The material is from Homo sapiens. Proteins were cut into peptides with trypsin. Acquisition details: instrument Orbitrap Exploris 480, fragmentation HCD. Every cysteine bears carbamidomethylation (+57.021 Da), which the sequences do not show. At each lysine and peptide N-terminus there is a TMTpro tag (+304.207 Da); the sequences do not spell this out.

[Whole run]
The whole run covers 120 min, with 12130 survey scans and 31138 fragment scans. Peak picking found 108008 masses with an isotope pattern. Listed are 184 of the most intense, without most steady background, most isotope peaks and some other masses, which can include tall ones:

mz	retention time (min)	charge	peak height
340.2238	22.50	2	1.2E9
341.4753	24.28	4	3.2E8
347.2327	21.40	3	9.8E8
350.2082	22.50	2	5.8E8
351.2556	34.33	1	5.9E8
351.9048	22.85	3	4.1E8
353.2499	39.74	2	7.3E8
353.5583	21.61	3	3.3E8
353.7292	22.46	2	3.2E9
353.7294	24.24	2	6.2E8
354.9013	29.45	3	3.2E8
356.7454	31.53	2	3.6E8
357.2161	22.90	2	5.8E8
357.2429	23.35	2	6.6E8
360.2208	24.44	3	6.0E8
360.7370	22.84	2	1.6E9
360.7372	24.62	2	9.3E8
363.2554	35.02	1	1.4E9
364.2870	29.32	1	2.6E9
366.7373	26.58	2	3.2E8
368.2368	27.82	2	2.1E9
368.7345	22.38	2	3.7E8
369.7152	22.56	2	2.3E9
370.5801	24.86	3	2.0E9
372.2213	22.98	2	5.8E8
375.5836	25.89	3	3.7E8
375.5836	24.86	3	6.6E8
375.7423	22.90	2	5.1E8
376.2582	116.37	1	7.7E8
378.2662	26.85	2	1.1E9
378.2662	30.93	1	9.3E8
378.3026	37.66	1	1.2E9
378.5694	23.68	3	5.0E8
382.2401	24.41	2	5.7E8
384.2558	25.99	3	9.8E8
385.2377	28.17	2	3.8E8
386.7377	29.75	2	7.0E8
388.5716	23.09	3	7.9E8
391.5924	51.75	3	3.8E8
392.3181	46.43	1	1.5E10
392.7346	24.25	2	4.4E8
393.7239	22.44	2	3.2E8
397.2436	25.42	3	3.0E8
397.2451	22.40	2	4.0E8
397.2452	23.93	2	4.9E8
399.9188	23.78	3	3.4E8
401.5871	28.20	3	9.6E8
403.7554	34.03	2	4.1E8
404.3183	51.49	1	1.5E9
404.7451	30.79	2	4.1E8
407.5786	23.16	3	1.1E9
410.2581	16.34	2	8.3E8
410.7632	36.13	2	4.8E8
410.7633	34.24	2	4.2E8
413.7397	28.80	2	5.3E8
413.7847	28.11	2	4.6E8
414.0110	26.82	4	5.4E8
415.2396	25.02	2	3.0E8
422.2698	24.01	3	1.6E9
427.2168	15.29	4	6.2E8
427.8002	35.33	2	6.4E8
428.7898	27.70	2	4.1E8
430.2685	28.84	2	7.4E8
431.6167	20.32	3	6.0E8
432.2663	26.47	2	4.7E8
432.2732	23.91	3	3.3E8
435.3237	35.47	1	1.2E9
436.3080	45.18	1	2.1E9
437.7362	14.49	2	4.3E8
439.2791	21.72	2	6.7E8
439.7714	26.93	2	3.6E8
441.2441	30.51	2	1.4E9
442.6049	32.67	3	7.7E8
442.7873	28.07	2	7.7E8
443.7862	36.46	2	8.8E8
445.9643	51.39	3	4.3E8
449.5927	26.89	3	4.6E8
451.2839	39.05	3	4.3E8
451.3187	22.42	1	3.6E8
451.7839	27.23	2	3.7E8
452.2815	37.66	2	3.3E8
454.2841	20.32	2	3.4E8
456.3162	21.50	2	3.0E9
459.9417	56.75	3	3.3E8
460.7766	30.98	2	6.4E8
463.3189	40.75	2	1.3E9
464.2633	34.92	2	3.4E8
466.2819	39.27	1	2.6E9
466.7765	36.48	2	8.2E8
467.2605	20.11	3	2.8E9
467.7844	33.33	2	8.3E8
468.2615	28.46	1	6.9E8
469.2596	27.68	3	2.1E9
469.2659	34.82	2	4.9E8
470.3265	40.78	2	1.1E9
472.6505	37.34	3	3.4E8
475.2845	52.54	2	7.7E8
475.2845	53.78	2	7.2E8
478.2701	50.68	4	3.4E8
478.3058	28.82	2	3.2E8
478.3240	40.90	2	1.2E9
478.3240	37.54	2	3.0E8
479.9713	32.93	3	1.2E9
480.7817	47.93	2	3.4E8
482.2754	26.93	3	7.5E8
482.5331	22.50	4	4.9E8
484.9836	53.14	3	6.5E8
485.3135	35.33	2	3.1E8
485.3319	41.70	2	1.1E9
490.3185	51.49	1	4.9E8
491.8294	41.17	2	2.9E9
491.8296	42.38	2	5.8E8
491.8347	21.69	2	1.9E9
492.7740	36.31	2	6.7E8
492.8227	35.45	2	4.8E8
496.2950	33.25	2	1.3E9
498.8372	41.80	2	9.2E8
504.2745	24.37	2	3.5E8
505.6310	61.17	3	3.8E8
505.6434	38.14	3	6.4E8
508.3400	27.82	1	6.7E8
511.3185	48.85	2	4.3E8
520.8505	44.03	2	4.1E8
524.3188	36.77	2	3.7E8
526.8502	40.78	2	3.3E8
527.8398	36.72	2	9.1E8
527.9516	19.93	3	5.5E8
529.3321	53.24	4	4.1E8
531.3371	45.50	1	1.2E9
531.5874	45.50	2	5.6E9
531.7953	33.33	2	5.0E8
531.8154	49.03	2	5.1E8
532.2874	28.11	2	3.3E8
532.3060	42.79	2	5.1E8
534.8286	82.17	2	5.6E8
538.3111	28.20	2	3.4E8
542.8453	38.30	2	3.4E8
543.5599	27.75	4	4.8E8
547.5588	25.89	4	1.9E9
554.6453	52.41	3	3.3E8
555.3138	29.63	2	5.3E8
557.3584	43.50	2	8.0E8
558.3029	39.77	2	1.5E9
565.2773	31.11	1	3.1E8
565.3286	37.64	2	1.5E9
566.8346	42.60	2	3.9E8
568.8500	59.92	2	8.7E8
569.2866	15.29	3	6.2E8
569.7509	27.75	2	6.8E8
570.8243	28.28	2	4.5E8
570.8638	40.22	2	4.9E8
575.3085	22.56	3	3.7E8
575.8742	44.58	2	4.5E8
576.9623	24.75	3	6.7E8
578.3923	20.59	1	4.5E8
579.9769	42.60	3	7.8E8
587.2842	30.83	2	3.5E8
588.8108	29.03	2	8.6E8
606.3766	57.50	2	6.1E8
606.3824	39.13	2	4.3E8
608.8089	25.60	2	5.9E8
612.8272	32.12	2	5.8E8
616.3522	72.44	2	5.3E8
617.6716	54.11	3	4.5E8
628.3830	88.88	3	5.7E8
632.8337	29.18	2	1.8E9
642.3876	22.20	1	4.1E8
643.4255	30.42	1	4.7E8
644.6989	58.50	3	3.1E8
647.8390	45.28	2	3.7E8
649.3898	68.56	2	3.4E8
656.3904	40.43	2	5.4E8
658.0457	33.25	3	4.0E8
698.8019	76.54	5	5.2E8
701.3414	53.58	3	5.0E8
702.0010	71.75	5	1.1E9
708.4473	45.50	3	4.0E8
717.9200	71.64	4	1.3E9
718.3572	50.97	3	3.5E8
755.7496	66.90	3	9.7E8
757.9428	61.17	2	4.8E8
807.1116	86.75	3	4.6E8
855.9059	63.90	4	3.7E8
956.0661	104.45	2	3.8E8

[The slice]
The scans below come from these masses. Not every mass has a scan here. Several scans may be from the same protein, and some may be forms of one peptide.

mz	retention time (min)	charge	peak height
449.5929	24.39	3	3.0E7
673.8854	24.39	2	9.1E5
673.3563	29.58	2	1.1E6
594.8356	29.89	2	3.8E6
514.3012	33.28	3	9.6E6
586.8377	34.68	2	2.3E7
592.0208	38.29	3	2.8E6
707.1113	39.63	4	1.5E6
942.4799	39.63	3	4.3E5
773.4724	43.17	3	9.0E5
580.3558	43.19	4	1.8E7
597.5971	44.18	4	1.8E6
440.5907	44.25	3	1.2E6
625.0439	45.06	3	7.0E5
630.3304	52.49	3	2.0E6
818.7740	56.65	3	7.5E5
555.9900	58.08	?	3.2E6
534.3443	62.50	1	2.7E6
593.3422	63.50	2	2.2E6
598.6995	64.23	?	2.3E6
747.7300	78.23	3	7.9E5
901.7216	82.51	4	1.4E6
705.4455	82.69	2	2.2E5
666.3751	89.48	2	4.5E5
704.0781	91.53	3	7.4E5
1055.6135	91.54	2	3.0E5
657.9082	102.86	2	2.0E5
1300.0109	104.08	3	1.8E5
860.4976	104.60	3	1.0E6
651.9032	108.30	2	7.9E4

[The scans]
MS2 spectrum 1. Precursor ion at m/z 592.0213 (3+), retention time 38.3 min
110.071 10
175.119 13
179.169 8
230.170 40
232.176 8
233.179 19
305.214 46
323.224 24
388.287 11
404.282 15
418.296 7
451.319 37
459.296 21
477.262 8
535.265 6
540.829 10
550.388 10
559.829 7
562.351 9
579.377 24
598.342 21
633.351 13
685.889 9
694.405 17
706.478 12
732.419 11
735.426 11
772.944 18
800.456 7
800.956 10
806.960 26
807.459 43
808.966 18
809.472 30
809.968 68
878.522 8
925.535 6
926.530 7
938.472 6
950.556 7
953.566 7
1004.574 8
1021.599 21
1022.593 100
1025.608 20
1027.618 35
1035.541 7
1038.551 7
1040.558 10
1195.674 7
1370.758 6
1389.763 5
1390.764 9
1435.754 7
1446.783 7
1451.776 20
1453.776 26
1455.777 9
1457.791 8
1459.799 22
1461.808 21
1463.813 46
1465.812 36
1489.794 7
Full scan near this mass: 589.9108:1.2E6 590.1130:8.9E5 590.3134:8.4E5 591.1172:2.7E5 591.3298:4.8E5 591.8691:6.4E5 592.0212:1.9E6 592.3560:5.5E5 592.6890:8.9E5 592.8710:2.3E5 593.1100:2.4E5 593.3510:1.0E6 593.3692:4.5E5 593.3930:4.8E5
Top hit: VKEN[Deamidated]DQK [80%]; or something unlisted [20%]
Protein: Large ribosomal subunit protein eL21 (RPL21, P46778), if the peptide is right
Fragment annotation: 451.319 is y1, 579.377 is y2, 694.405 is y3, 938.472 is y5, 685.889 is y6++, 404.282 is b1, 540.829 is b4++, 1195.674 is b5, 598.342 is b5++, 562.351 is y2-NH3, 305.214 is whole tag

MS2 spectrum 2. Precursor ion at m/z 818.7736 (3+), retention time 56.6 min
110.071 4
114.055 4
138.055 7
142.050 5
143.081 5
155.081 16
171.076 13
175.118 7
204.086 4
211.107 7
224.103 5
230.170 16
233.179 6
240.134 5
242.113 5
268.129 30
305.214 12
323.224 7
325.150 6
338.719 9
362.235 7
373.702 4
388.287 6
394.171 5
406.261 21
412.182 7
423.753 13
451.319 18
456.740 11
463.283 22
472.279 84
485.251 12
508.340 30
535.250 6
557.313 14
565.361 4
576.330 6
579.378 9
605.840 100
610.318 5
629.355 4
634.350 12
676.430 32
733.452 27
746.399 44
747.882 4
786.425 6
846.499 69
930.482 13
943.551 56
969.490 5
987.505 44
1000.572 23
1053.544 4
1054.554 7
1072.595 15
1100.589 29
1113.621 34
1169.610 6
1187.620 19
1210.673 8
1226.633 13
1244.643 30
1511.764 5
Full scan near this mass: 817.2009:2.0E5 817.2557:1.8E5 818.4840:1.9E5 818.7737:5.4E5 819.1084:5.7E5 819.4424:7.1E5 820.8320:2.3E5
Top hit: TGP[Oxidation]P[Oxidation]GPSGISGPP[Oxidation]GPP[Oxidation]GPAGK [75%]; or something unlisted [25%]
Protein: Collagen alpha-2(I) chain (COL1A2, P08123), if the peptide is right
Fragment annotation: 451.319 is y1, 508.340 is y2, 579.378 is y3, 676.430 is y4, 338.719 is y4++, 733.452 is y5, 846.499 is y6, 423.753 is y6++, 943.551 is y7, 472.279 is y7++, 1000.572 is y8, 1113.621 is y9, 557.313 is y9++, 1210.673 is y10, 605.840 is y10++, 634.350 is y11++, 406.261 is b1, 463.283 is b2, 576.330 is b3, 746.399 is b5, 930.482 is b7, 987.505 is b8, 1100.589 is b9, 1187.620 is b10, 1244.643 is b11, 1511.764 is b14, 969.490 is b8-H2O, 1169.610 is b10-H2O, 1226.633 is b11-H2O, 1072.595 is a9, 143.081 is internal GP[Oxidation]-CO, 155.081 is internal GP, 171.076 is internal GP[Oxidation], 211.107 is internal PP[Oxidation], 224.103 is internal GPS-H2O, 242.113 is internal GPS, 268.129 is internal P[Oxidation]GP, 325.150 is internal GPP[Oxidation]G, 412.182 is internal P[Oxidation]GPSG, 535.250 is internal PP[Oxidation]GPP[Oxidation]G, 305.214 is whole tag

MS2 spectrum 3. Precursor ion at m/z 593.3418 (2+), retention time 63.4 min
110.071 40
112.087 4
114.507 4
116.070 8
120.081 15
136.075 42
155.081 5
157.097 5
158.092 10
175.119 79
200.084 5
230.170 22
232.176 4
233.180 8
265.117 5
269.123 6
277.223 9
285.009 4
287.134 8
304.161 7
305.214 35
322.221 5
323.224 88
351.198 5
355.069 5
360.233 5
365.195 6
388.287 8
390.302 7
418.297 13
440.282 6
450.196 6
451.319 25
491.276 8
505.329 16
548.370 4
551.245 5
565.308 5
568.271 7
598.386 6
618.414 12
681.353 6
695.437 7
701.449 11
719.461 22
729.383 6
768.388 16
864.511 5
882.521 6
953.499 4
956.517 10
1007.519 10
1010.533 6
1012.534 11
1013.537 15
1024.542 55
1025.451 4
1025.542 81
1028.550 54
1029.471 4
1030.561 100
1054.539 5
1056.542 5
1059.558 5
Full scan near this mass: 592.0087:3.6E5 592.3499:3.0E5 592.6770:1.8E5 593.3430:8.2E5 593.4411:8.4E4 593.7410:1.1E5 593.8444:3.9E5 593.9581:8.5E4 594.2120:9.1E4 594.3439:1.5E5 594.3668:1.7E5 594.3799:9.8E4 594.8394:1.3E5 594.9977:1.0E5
Top hit: LSLTYER [99%]
Protein: V-type proton ATPase subunit S1 (ATP6AP1, Q15904)
Fragment annotation: 175.119 is y1, 304.161 is y2, 568.271 is y4, 681.353 is y5, 768.388 is y6, 418.297 is b1, 505.329 is b2, 618.414 is b3, 719.461 is b4, 882.521 is b5, 158.092 is y1-NH3, 287.134 is y2-NH3, 450.196 is y3-NH3, 551.245 is y4-NH3, 701.449 is b4-H2O, 864.511 is b5-H2O, 390.302 is a1, 112.087 is R-NH3 immonium, 136.075 is Y immonium, 305.214 is whole tag

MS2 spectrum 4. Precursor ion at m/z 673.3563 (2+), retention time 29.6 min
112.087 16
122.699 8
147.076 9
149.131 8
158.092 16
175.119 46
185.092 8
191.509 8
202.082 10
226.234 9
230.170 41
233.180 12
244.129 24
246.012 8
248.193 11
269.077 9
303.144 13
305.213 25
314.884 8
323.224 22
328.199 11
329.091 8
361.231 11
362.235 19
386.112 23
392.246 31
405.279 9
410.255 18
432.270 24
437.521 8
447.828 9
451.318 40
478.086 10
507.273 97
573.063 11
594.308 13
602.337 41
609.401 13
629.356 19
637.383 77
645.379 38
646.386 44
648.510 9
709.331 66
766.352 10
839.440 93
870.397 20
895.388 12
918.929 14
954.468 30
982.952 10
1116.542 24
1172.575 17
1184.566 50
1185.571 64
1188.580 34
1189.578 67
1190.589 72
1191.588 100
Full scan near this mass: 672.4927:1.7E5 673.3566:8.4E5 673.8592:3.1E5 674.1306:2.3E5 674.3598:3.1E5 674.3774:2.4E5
Top hit: SN[Deamidated]SDGEK [99%]
Protein: Guanine nucleotide-binding protein G(s) subunit alpha isoforms short (GNAS, P63092)
Fragment annotation: 451.318 is y1, 637.383 is y3, 839.440 is y5, 954.468 is y6, 392.246 is b1, 507.273 is b2, 594.308 is b3, 709.331 is b4, 766.352 is b5, 895.388 is b6, 305.213 is whole tag

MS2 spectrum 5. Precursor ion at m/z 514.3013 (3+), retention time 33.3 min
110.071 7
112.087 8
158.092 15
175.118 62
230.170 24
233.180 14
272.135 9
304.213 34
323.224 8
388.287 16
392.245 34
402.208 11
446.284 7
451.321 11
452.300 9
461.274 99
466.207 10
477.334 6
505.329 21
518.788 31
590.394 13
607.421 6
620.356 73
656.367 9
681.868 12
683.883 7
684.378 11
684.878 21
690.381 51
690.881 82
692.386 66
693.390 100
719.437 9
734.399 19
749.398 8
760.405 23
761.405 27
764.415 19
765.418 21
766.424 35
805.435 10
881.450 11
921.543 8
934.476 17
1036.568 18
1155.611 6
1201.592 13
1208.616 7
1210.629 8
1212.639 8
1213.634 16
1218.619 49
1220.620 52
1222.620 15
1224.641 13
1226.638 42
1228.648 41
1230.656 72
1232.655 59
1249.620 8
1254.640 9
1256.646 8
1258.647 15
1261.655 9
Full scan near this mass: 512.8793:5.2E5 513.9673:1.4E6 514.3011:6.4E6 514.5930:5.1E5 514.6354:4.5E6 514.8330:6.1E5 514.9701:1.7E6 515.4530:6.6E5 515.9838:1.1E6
Top hit: SIN[Deamidated]NAEKR [99%]
Protein: Small ribosomal subunit protein uS8 (RPS15A, P62244)
Fragment annotation: 175.118 is y1, 607.421 is y2, 304.213 is y2++, 921.543 is y5, 461.274 is y5++, 1036.568 is y6, 518.788 is y6++, 392.245 is b1, 505.329 is b2, 620.356 is b3, 734.399 is b4, 805.435 is b5, 934.476 is b6, 158.092 is y1-NH3, 590.394 is y2-NH3, 719.437 is y3-NH3, 477.334 is a2, 112.087 is R-NH3 immonium

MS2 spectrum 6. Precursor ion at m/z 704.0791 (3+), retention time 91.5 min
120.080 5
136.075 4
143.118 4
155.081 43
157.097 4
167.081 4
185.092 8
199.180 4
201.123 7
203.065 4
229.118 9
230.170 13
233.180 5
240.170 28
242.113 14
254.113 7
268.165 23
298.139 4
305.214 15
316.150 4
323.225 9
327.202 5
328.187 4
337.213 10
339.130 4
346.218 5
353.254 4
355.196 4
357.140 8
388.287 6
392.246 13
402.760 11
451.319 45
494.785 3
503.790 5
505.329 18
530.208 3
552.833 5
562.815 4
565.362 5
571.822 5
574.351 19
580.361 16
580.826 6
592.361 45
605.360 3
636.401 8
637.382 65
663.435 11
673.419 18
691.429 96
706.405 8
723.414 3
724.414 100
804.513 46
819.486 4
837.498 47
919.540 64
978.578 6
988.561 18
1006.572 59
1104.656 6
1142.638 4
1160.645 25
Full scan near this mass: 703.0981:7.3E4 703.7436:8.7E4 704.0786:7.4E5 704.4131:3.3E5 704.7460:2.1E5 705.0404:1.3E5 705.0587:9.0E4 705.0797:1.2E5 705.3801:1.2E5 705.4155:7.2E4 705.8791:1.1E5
Top hit: SISVIDSPGILSGEK [99%]
Protein: EH domain-containing protein 4 (EHD4, Q9H223)
Fragment annotation: 451.319 is y1, 580.361 is y2, 637.382 is y3, 724.414 is y4, 837.498 is y5, 1104.656 is y8, 552.833 is y8++, 392.246 is b1, 505.329 is b2, 592.361 is b3, 691.429 is b4, 804.513 is b5, 919.540 is b6, 1006.572 is b7, 1160.645 is b9, 706.405 is y4-H2O, 819.486 is y5-H2O, 574.351 is b3-H2O, 673.419 is b4-H2O, 988.561 is b7-H2O, 1142.638 is b9-H2O, 663.435 is a4, 978.578 is a7, 155.081 is internal PG, 157.097 is internal SP-CO, 167.081 is internal SP-H2O, 185.092 is internal SP, 201.123 is internal IS, 203.065 is internal DS, 229.118 is internal ID, 242.113 is internal SPG, 268.165 is internal PGI, 298.139 is internal IDS-H2O, 316.150 is internal IDS, 328.187 is internal VID, 355.196 is internal SPGI, 357.140 is internal DSPG, 305.214 is whole tag

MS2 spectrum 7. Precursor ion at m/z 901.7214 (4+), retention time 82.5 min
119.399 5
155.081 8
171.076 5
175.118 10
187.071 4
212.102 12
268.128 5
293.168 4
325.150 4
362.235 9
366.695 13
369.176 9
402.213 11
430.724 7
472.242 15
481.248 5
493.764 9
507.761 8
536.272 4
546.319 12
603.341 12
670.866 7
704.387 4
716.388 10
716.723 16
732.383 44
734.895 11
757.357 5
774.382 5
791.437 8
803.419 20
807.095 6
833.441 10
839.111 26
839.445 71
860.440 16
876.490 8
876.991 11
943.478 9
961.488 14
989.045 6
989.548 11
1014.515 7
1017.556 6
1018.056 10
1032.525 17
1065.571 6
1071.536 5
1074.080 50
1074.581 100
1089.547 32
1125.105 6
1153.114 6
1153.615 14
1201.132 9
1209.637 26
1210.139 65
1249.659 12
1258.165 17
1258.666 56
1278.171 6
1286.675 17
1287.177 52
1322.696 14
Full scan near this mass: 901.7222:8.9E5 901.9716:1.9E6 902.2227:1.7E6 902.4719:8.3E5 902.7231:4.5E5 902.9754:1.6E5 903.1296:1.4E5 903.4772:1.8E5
Top hit: GPSGEAGTAGPP[Oxidation]GTP[Oxidation]GPQGLLGAP[Oxidation]GILGLP[Oxidation]GSRGER [70%]; or something unlisted [30%]
Protein: Collagen alpha-2(I) chain (COL1A2, P08123), if the peptide is right
Fragment annotation: 175.118 is y1, 774.382 is y7, 670.866 is y13++, 734.895 is y15++, 791.437 is y16++, 876.490 is y18++, 989.045 is y20++, 1017.556 is y21++, 1074.080 is y22++, 716.388 is y22+++, 1153.114 is y24++, 1209.637 is y25++, 1258.165 is y26++, 839.111 is y26+++, 1286.675 is y27++, 362.235 is b1, 546.319 is b3, 603.341 is b4, 732.383 is b5, 803.419 is b6, 860.440 is b7, 961.488 is b8, 1032.525 is b9, 1089.547 is b10, 757.357 is y7-NH3, 1065.571 is y22-NH3++, 1201.132 is y25-NH3++, 1249.659 is y26-NH3++, 1278.171 is y27-NH3++, 943.478 is b8-H2O, 1014.515 is b9-H2O, 1071.536 is b10-H2O, 704.387 is a5, 155.081 is internal GP, 171.076 is internal P[Oxidation]G, 187.071 is internal GE, 268.128 is internal GPP[Oxidation], 325.150 is internal GPP[Oxidation]G, 369.176 is internal PP[Oxidation]GT, 716.723 is y22+++ isotope, 839.445 is y26+++ isotope, 876.991 is y18++ isotope, 989.548 is y20++ isotope, 1018.056 is y21++ isotope, 1074.581 is y22++ isotope, 1153.615 is y24++ isotope, 1210.139 is y25++ isotope

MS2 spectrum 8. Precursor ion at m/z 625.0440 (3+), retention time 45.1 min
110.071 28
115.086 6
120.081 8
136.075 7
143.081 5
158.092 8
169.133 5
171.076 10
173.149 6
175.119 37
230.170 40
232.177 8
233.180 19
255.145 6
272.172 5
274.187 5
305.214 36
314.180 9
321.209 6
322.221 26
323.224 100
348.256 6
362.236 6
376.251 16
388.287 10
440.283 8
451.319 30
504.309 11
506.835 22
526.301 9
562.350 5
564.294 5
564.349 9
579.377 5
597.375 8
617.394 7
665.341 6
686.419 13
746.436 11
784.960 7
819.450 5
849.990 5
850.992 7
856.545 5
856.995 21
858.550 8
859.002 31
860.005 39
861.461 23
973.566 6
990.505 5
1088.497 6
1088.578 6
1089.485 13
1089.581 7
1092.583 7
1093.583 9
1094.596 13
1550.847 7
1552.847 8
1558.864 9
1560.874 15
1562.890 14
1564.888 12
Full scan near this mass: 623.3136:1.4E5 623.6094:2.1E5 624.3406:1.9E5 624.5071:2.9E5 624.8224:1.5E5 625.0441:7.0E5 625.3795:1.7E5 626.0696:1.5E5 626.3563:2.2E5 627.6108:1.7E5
Top hit: AQLEN[Deamidated]EKK [99%]
Protein: Radixin (RDX, P35241)
Fragment annotation: 451.319 is y1, 506.835 is y3++, 564.349 is y4++, 376.251 is b1, 504.309 is b2, 617.394 is b3, 746.436 is b4, 861.461 is b5, 990.505 is b6, 348.256 is a1, 305.214 is whole tag

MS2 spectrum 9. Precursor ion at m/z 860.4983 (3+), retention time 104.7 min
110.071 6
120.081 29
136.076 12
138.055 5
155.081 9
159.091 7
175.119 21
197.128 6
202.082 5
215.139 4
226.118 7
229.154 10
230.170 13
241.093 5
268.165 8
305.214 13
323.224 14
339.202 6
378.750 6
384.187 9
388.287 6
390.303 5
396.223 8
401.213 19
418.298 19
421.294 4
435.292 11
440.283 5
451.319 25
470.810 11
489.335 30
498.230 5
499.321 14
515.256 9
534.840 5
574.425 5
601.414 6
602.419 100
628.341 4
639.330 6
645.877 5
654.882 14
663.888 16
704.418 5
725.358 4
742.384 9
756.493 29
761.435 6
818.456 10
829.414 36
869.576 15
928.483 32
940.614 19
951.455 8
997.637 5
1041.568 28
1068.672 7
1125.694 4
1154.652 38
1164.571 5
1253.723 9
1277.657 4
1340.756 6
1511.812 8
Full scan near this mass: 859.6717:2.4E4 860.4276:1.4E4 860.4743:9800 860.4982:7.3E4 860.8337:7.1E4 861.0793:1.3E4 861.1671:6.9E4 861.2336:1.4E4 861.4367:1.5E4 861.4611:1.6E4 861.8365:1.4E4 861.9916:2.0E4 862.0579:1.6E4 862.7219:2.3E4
Top hit: IAIPGLAGAGNSVLLVSNLNPER [99%]
Protein: Polypyrimidine tract-binding protein 1 (PTBP1, P26599)
Fragment annotation: 175.119 is y1, 401.213 is y3, 515.256 is y4, 628.341 is y5, 742.384 is y6, 829.414 is y7, 928.483 is y8, 1041.568 is y9, 1154.652 is y10, 1253.723 is y11, 1340.756 is y12, 1511.812 is y14, 418.298 is b1, 489.335 is b2, 602.419 is b3, 756.493 is b5, 869.576 is b6, 940.614 is b7, 997.637 is b8, 1068.672 is b9, 1125.694 is b10, 384.187 is y3-NH3, 498.230 is y4-NH3, 725.358 is y6-NH3, 390.303 is a1, 574.425 is a3, 155.081 is internal PG, 202.082 is internal NS, 268.165 is internal IPG, 339.202 is internal AIPG, 396.223 is internal PGLAG, 305.214 is whole tag

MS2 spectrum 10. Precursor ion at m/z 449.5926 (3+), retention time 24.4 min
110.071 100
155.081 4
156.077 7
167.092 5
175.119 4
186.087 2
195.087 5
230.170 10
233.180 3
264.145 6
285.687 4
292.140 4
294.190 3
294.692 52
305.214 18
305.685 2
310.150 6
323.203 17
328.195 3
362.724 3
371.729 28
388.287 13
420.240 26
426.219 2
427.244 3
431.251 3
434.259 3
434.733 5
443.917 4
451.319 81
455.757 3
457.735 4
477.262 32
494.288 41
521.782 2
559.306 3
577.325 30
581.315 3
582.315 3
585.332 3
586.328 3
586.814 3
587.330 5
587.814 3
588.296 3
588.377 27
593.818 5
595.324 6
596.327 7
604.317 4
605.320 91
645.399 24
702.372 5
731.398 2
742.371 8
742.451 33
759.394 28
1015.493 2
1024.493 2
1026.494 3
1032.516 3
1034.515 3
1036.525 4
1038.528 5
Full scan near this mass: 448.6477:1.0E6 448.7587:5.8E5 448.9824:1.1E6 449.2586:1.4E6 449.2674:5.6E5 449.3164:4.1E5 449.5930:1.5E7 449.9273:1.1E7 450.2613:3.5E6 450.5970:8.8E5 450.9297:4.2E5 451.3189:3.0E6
Top hit: DGQPGHK [99%]
Protein: Collagen alpha-2(I) chain (COL1A2, P08123)
Fragment annotation: 451.319 is y1, 588.377 is y2, 294.692 is y2++, 645.399 is y3, 323.203 is y3++, 742.451 is y4, 371.729 is y4++, 420.240 is b1, 477.262 is b2, 605.320 is b3, 702.372 is b4, 759.394 is b5, 427.244 is y5-NH3++, 455.757 is y6-NH3++, 588.296 is b3-NH3, 742.371 is b5-NH3, 577.325 is a3, 731.398 is a5, 443.917 is prec-NH3+++, 155.081 is internal PG, 167.092 is internal GH-CO, 186.087 is internal GQ, 195.087 is internal GH, 292.140 is internal PGH, 110.071 is H immonium, 305.214 is whole tag

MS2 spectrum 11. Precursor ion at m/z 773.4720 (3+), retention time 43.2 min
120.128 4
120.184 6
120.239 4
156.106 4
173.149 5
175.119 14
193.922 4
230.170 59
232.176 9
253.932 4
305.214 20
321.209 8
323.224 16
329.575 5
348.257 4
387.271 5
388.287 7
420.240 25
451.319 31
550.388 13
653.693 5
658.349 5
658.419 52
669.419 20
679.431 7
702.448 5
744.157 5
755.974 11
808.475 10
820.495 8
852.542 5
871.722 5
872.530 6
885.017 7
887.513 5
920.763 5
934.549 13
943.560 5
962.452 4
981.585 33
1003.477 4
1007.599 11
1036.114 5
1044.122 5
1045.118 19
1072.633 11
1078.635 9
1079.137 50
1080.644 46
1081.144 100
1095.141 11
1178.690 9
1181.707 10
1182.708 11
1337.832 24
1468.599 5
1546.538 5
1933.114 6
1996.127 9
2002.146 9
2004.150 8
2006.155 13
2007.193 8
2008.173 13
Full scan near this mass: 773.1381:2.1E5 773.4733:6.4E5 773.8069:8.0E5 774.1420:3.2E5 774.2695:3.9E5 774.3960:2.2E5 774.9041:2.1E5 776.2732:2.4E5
Top hit: DKEPKEEVK [99%]
Protein: Caldesmon (CALD1, Q05682)
Fragment annotation: 451.319 is y1, 550.388 is y2, 679.431 is y3, 808.475 is y4, 1337.832 is y6, 669.419 is y6++, 420.240 is b1, 852.542 is b2, 981.585 is b3, 1078.635 is b4, 755.974 is b5++, 820.495 is b6++, 885.017 is b7++, 934.549 is b8++, 887.513 is internal PKEEV, 305.214 is whole tag

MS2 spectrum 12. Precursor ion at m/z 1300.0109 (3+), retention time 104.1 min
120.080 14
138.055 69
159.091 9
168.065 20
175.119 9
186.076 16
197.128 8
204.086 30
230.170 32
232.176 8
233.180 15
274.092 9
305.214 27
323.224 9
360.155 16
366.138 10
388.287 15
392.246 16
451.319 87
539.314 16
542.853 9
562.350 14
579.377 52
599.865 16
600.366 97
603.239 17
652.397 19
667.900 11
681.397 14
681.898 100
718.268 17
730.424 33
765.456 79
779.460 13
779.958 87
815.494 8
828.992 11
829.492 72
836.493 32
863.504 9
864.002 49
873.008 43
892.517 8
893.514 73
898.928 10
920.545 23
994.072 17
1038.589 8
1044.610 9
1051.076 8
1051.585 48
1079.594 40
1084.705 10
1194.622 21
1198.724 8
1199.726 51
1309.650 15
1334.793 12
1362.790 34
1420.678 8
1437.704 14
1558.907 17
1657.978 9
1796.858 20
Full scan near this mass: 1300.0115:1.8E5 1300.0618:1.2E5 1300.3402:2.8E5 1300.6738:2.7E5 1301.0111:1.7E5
Top hit: SFIKDYPVVSIEDPFDQDDWGAWQK [99%]
Protein: Alpha-enolase (ENO1, P06733)
Fragment annotation: 451.319 is y1, 579.377 is y2, 765.456 is y3, 836.493 is y4, 893.514 is y5, 1079.594 is y6, 1194.622 is y7, 1309.650 is y8, 1437.704 is y9, 1796.858 is y12, 898.928 is y12++, 392.246 is b1, 539.314 is b2, 652.397 is b3, 1084.705 is b4, 542.853 is b4++, 1199.726 is b5, 600.366 is b5++, 1362.790 is b6, 681.898 is b6++, 730.424 is b7++, 1558.907 is b8, 779.958 is b8++, 1657.978 is b9, 829.492 is b9++, 873.008 is b10++, 994.072 is b12++, 1051.585 is b13++, 562.350 is y2-NH3, 1420.678 is y9-NH3, 864.002 is b10-H2O++, 920.545 is b11-H2O++, 1334.793 is a6, 197.128 is internal PV, 360.155 is internal DPF, 603.239 is internal PFDQD, 718.268 is internal PFDQDD, 120.080 is F immonium, 159.091 is W immonium, 305.214 is whole tag

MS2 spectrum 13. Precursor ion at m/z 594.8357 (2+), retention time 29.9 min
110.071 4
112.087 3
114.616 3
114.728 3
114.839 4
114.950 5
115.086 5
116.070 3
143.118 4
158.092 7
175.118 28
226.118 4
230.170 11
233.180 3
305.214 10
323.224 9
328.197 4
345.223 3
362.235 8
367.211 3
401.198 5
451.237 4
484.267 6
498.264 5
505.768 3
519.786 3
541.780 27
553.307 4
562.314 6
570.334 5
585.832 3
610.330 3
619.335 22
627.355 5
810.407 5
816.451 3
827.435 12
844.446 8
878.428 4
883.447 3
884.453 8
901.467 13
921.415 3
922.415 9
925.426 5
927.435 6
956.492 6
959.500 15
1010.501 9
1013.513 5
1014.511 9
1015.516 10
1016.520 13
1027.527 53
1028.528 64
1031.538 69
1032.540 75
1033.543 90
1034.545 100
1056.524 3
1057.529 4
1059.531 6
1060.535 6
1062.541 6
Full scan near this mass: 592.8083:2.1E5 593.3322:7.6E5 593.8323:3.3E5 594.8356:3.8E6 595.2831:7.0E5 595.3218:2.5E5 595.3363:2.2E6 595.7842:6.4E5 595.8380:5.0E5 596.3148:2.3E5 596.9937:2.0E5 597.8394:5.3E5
Top hit: GP[Oxidation]SGPQGIR [75%]; or something unlisted [25%]
Protein: Collagen alpha-2(I) chain (COL1A2, P08123), if the peptide is right
Fragment annotation: 175.118 is y1, 345.223 is y3, 570.334 is y5, 627.355 is y6, 827.435 is y8, 362.235 is b1, 562.314 is b3, 619.335 is b4, 844.446 is b6, 901.467 is b7, 158.092 is y1-NH3, 328.197 is y3-NH3, 553.307 is y5-NH3, 610.330 is y6-NH3, 810.407 is y8-NH3, 816.451 is a6, 585.832 is prec-H2O++, 112.087 is R-NH3 immonium, 305.214 is whole tag

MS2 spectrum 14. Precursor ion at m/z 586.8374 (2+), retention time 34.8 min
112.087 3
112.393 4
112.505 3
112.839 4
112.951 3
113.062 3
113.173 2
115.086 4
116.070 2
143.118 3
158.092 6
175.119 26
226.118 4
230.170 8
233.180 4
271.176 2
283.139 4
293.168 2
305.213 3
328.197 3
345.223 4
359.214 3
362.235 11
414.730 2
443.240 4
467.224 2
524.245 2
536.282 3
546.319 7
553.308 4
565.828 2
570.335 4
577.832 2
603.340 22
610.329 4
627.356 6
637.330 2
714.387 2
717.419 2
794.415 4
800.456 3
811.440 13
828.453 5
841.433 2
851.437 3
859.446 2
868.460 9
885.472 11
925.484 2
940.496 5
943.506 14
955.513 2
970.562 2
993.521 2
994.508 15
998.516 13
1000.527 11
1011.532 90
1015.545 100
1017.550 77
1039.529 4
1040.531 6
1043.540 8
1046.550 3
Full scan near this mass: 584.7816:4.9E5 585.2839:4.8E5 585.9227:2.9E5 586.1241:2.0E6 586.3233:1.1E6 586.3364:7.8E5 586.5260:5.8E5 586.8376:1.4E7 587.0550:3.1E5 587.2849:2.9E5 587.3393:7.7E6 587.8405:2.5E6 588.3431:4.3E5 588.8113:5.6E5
Top hit: GPSGPQGIR [99%]
Protein: Collagen alpha-2(I) chain (COL1A2, P08123)
Fragment annotation: 175.119 is y1, 345.223 is y3, 570.335 is y5, 627.356 is y6, 714.387 is y7, 811.440 is y8, 362.235 is b1, 546.319 is b3, 603.340 is b4, 828.453 is b6, 885.472 is b7, 158.092 is y1-NH3, 271.176 is y2-NH3, 328.197 is y3-NH3, 553.308 is y5-NH3, 610.329 is y6-NH3, 794.415 is y8-NH3, 800.456 is a6, 577.832 is prec-H2O++, 283.139 is internal GPQ, 467.224 is internal PSGPQ, 524.245 is internal PSGPQG, 112.087 is R-NH3 immonium, 305.213 is whole tag

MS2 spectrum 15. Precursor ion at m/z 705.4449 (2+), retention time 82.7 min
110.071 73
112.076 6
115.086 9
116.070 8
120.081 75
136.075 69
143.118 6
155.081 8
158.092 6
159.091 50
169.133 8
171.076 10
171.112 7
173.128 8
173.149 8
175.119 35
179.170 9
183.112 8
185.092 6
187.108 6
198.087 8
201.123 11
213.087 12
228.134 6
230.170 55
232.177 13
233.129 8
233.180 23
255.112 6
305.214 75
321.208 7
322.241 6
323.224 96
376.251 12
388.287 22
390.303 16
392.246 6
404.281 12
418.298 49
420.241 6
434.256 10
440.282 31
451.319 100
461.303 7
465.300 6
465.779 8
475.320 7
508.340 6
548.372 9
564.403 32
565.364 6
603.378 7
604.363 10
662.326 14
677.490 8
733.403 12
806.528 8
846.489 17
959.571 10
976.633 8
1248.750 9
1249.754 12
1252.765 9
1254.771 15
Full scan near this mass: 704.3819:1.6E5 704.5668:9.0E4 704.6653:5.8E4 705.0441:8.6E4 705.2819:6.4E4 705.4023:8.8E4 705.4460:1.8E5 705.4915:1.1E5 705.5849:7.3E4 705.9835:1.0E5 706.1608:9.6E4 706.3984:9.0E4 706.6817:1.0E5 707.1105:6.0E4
Top hit: EGLELLK [45%]; or something unlisted [55%]
Protein: Alpha-enolase (ENO1, P06733) (or a close relative), if the peptide is right
Fragment annotation: 451.319 is y1, 564.403 is y2, 677.490 is y3, 806.528 is y4, 976.633 is y6, 434.256 is b1, 604.363 is b3, 733.403 is b4, 846.489 is b5, 959.571 is b6, 305.214 is whole tag

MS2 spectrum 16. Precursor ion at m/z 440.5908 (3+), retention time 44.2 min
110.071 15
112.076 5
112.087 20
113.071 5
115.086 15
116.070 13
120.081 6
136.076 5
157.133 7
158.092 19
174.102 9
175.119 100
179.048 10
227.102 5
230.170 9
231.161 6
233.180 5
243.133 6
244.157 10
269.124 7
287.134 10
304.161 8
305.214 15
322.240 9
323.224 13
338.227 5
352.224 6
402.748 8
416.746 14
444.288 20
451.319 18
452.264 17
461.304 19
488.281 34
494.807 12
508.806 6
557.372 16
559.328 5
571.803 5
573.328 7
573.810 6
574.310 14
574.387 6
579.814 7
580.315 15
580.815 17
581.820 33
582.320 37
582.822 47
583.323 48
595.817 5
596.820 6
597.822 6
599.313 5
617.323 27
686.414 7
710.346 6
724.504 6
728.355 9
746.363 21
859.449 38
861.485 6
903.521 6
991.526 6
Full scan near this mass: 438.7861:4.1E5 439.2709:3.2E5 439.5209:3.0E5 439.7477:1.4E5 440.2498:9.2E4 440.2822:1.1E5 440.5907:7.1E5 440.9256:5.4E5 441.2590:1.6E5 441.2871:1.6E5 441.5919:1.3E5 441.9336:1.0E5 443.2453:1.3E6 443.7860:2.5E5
Top hit: RLQ[Deamidated]EALER [99%]
Protein: Caldesmon (CALD1, Q05682)
Fragment annotation: 175.119 is y1, 304.161 is y2, 488.281 is y4, 617.323 is y5, 746.363 is y6, 859.449 is y7, 231.161 is b1++, 352.224 is b3++, 416.746 is b4++, 903.521 is b5, 452.264 is b5++, 508.806 is b6++, 573.328 is b7++, 158.092 is y1-NH3, 287.134 is y2-NH3, 599.313 is y5-H2O, 728.355 is y6-H2O, 557.372 is b2-NH3, 686.414 is b3-NH3, 112.087 is R-NH3 immonium, 305.214 is whole tag

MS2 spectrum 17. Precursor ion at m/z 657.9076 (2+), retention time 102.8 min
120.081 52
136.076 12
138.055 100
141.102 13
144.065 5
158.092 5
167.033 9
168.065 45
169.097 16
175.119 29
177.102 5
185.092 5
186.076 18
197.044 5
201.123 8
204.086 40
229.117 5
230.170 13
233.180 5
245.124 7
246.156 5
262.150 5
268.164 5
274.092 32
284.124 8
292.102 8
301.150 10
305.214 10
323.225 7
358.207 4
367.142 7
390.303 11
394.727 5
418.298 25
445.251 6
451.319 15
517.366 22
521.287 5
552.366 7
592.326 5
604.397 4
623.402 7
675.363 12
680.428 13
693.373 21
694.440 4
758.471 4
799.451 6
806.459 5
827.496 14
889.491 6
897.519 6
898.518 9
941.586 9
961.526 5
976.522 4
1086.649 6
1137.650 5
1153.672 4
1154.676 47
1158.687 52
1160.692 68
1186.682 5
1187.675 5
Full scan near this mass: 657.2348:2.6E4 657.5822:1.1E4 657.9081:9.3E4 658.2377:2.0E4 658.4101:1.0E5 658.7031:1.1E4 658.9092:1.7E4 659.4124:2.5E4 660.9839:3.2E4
Top hit: IVYFILSR [98%]
Protein: Anoctamin-6 (ANO6, Q4KMQ2)
Fragment annotation: 175.119 is y1, 262.150 is y2, 897.519 is y7, 418.298 is b1, 517.366 is b2, 680.428 is b3, 827.496 is b4, 158.092 is y1-NH3, 245.124 is y2-NH3, 358.207 is y3-NH3, 390.303 is a1, 120.081 is F immonium, 136.076 is Y immonium, 305.214 is whole tag

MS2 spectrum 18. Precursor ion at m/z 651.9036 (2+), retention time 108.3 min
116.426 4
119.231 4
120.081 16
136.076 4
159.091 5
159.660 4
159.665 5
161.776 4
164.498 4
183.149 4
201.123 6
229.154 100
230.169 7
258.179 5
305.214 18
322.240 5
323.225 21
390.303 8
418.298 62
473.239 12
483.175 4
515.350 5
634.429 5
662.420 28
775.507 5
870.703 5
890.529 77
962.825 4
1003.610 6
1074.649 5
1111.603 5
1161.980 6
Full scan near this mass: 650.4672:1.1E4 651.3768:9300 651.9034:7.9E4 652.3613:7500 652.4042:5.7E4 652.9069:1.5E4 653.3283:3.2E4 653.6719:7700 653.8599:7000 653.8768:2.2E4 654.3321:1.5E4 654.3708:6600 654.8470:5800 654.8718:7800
Top hit: LPFLDIAPL [99%]
Protein: Collagen alpha-2(I) chain (COL1A2, P08123)
Fragment annotation: 229.154 is y2, 418.298 is b1, 515.350 is b2, 662.420 is b3, 775.507 is b4, 890.529 is b5, 1003.610 is b6, 1074.649 is b7, 390.303 is a1, 634.429 is a3, 473.239 is internal PFLD, 120.081 is F immonium, 305.214 is whole tag

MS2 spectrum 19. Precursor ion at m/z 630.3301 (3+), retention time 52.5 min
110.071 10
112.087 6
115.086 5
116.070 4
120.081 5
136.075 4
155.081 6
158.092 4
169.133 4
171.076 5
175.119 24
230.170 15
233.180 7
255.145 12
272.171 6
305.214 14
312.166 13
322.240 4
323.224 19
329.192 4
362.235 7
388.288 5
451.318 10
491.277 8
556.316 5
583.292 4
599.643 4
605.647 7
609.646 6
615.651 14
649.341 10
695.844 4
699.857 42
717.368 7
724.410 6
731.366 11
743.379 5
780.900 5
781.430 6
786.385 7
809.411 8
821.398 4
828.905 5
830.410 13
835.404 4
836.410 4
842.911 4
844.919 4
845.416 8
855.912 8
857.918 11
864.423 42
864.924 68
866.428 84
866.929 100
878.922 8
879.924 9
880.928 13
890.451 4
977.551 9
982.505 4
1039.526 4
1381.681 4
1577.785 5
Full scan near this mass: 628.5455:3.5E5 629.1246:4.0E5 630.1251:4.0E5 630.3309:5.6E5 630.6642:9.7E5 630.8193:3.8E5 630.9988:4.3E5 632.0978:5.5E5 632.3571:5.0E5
Top hit: none found

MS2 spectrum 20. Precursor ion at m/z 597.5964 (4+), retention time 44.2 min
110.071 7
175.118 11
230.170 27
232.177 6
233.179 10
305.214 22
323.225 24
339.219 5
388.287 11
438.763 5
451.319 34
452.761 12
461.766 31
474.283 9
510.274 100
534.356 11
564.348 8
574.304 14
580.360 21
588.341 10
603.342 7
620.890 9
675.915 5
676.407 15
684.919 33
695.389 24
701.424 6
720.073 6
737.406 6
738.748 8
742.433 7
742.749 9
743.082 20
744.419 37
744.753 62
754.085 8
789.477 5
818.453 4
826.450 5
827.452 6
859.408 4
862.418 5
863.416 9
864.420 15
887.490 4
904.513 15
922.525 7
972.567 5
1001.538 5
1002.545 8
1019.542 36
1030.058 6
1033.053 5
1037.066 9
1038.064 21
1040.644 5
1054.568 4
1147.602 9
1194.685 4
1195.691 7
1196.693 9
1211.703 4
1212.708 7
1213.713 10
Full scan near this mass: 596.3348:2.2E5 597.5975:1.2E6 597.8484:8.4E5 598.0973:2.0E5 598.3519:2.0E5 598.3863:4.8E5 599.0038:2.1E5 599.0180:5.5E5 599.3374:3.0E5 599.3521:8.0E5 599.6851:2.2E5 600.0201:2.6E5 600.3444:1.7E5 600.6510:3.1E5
Top hit: RGSIGEN[Deamidated]QIKDEK [99%]
Protein: a variant or close relative of Caldesmon (CALD1, Q05682)
Fragment annotation: 451.319 is y1, 580.360 is y2, 695.389 is y3, 564.348 is y4++, 620.890 is y5++, 684.919 is y6++, 742.433 is y7++, 904.513 is b6, 452.761 is b6++, 1019.542 is b7, 510.274 is b7++, 1147.602 is b8, 574.304 is b8++, 603.342 is b11+++, 675.915 is y6-H2O++, 676.407 is y6-NH3++, 588.341 is b3-NH3, 701.424 is b4-NH3, 887.490 is b6-NH3, 1001.538 is b7-H2O, 789.477 is internal N[Deamidated]QIK, 305.214 is whole tag

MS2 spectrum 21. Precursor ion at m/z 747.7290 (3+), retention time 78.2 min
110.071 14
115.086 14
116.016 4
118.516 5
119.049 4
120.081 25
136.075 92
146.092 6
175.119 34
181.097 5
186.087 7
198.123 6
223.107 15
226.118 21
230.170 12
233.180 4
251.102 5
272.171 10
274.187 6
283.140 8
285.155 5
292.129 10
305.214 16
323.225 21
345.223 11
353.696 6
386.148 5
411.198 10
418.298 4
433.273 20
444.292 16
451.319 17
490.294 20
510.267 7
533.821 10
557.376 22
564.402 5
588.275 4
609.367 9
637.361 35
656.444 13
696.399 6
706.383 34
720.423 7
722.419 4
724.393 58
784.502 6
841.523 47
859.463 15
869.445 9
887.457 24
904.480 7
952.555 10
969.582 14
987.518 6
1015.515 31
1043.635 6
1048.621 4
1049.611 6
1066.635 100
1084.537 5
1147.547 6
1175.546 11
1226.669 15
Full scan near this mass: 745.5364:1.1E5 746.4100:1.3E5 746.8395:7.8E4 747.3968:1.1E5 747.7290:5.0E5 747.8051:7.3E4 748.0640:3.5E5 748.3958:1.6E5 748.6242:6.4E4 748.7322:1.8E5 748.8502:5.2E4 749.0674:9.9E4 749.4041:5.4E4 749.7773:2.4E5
Top hit: QGFSYQCPQGQVIVAVR [99%]
Protein: Dermatopontin (DPT, Q07507)
Fragment annotation: 175.119 is y1, 274.187 is y2, 345.223 is y3, 444.292 is y4, 557.376 is y5, 656.444 is y6, 784.502 is y7, 841.523 is y8, 969.582 is y9, 1066.635 is y10, 533.821 is y10++, 1226.669 is y11, 433.273 is b1, 490.294 is b2, 637.361 is b3, 724.393 is b4, 887.457 is b5, 1015.515 is b6, 1175.546 is b7, 952.555 is y9-NH3, 1049.611 is y10-NH3, 706.383 is b4-H2O, 869.445 is b5-H2O, 609.367 is a3, 696.399 is a4, 859.463 is a5, 987.518 is a6, 1147.547 is a7, 186.087 is internal QG, 198.123 is internal PQ-CO, 223.107 is internal SY-CO, 226.118 is internal PQ, 251.102 is internal SY, 283.140 is internal PQG, 285.155 is internal GQV, 292.129 is internal YQ, 386.148 is internal QCP, 411.198 is internal PQGQ, 510.267 is internal PQGQV, 120.081 is F immonium, 136.075 is Y immonium, 305.214 is whole tag

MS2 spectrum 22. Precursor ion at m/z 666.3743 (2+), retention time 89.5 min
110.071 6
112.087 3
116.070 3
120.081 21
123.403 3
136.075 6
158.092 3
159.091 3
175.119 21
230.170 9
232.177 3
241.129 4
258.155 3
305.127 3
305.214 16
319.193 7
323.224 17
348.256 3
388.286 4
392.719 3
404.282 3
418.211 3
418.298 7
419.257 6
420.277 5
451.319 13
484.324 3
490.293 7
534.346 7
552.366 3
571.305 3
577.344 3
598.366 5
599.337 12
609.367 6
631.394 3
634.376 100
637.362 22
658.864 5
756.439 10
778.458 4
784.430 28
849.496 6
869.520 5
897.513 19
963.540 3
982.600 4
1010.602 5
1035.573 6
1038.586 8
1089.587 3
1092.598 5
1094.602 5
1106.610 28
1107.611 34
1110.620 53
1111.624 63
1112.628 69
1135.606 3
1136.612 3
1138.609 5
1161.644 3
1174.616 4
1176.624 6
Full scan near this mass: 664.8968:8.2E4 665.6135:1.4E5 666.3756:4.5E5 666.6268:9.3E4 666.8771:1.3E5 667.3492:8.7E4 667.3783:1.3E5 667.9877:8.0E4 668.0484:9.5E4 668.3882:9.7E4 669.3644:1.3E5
Top hit: NAFFLLM[Oxidation]R [99%]
Protein: Choline transporter-like protein 2 (SLC44A2, Q8IWA5)
Fragment annotation: 175.119 is y1, 419.257 is b1, 490.293 is b2, 637.362 is b3, 784.430 is b4, 897.513 is b5, 1010.602 is b6, 158.092 is y1-NH3, 258.155 is y2-CH4SO, 305.127 is y2-NH3, 418.211 is y3-NH3, 484.324 is y4-CH4SO, 631.394 is y5-CH4SO, 778.458 is y6-CH4SO, 849.496 is y7-CH4SO, 609.367 is a3, 756.439 is a4, 869.520 is a5, 982.600 is a6, 634.376 is prec-CH4SO++, 112.087 is R-NH3 immonium, 120.081 is F immonium, 305.214 is whole tag

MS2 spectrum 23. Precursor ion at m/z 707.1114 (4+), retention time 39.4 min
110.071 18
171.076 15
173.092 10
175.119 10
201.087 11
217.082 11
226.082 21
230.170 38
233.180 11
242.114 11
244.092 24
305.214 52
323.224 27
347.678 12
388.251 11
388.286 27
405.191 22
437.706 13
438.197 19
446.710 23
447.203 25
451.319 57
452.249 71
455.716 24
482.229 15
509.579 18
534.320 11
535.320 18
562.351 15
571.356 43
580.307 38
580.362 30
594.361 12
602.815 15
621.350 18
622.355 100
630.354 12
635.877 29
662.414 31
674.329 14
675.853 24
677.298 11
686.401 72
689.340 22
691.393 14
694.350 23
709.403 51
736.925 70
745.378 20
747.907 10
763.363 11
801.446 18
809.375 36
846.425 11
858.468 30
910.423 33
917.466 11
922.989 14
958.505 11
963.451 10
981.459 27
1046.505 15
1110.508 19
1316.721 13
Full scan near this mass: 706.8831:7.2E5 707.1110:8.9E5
Top hit: M[Oxidation]QNDTAENETTEKEEK [99%]
Protein: Caldesmon (CALD1, Q05682)
Fragment annotation: 451.319 is y1, 580.362 is y2, 709.403 is y3, 571.356 is y4++, 635.877 is y5++, 686.401 is y6++, 736.925 is y7++, 801.446 is y8++, 858.468 is y9++, 922.989 is y10++, 958.505 is y11++, 452.249 is b1, 580.307 is b2, 694.350 is b3, 809.375 is b4, 910.423 is b5, 981.459 is b6, 1110.508 is b7, 562.351 is y2-H2O, 691.393 is y3-H2O, 630.354 is b3-CH4SO, 745.378 is b4-CH4SO, 846.425 is b5-CH4SO, 917.466 is b6-CH4SO, 963.451 is b6-H2O, 1046.505 is b7-CH4SO, 173.092 is internal TA, 201.087 is internal AE, 217.082 is internal DT, 226.082 is internal EN-H2O, 244.092 is internal EN, 305.214 is whole tag

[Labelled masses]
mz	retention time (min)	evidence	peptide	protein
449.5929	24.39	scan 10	DGQPGHK	COL1A2
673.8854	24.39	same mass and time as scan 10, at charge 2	DGQPGHK	COL1A2
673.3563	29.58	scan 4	SN[Deamidated]SDGEK	GNAS
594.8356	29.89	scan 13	GP[Oxidation]SGPQGIR (uncertain)	COL1A2, if the peptide is right
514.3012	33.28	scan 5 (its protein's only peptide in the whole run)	SIN[Deamidated]NAEKR	RPS15A (rests on one peptide)
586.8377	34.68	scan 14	GPSGPQGIR	COL1A2
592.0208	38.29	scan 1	VKEN[Deamidated]DQK (uncertain)	RPL21, if the peptide is right
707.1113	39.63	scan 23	M[Oxidation]QNDTAENETTEKEEK	CALD1
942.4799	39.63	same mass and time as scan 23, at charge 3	M[Oxidation]QNDTAENETTEKEEK	CALD1
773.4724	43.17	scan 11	DKEPKEEVK	CALD1
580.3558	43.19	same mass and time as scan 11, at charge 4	DKEPKEEVK	CALD1
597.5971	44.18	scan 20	RGSIGEN[Deamidated]QIKDEK	a variant or close relative of CALD1
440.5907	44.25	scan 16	RLQ[Deamidated]EALER	CALD1
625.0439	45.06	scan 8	AQLEN[Deamidated]EKK	RDX
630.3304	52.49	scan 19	no label	-
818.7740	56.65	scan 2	TGP[Oxidation]P[Oxidation]GPSGISGPP[Oxidation]GPP[Oxidation]GPAGK (uncertain)	COL1A2, if the peptide is right
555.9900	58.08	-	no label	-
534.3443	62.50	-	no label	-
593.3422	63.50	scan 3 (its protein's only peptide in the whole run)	LSLTYER	ATP6AP1 (rests on one peptide)
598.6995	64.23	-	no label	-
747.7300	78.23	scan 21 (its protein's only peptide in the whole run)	QGFSYQCPQGQVIVAVR	DPT (rests on one peptide)
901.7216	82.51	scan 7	GPSGEAGTAGPP[Oxidation]GTP[Oxidation]GPQGLLGAP[Oxidation]GILGLP[Oxidation]GSRGER (uncertain)	COL1A2, if the peptide is right
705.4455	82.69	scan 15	EGLELLK (only a guess)	ENO1 (or a close relative), if the peptide is right
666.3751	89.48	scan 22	NAFFLLM[Oxidation]R	SLC44A2
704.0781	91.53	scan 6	SISVIDSPGILSGEK	EHD4
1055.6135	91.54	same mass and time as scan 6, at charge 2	SISVIDSPGILSGEK	EHD4
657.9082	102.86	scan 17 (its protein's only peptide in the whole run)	IVYFILSR	ANO6 (rests on one peptide)
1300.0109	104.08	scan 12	SFIKDYPVVSIEDPFDQDDWGAWQK	ENO1
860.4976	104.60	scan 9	IAIPGLAGAGNSVLLVSNLNPER	PTBP1
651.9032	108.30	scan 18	LPFLDIAPL	COL1A2

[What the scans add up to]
- Scans 10, 14 and 18: 3 peptides of Collagen alpha-2(I) chain (COL1A2, P08123). These scans cover residues 939-945, 997-1005 and 1339-1347 of its 1366 residues. Scans 2, 7 and 13 may belong here too.
- Scans 11, 16, 20 and 23: 4 peptides of Caldesmon (CALD1, Q05682) or of its close relatives.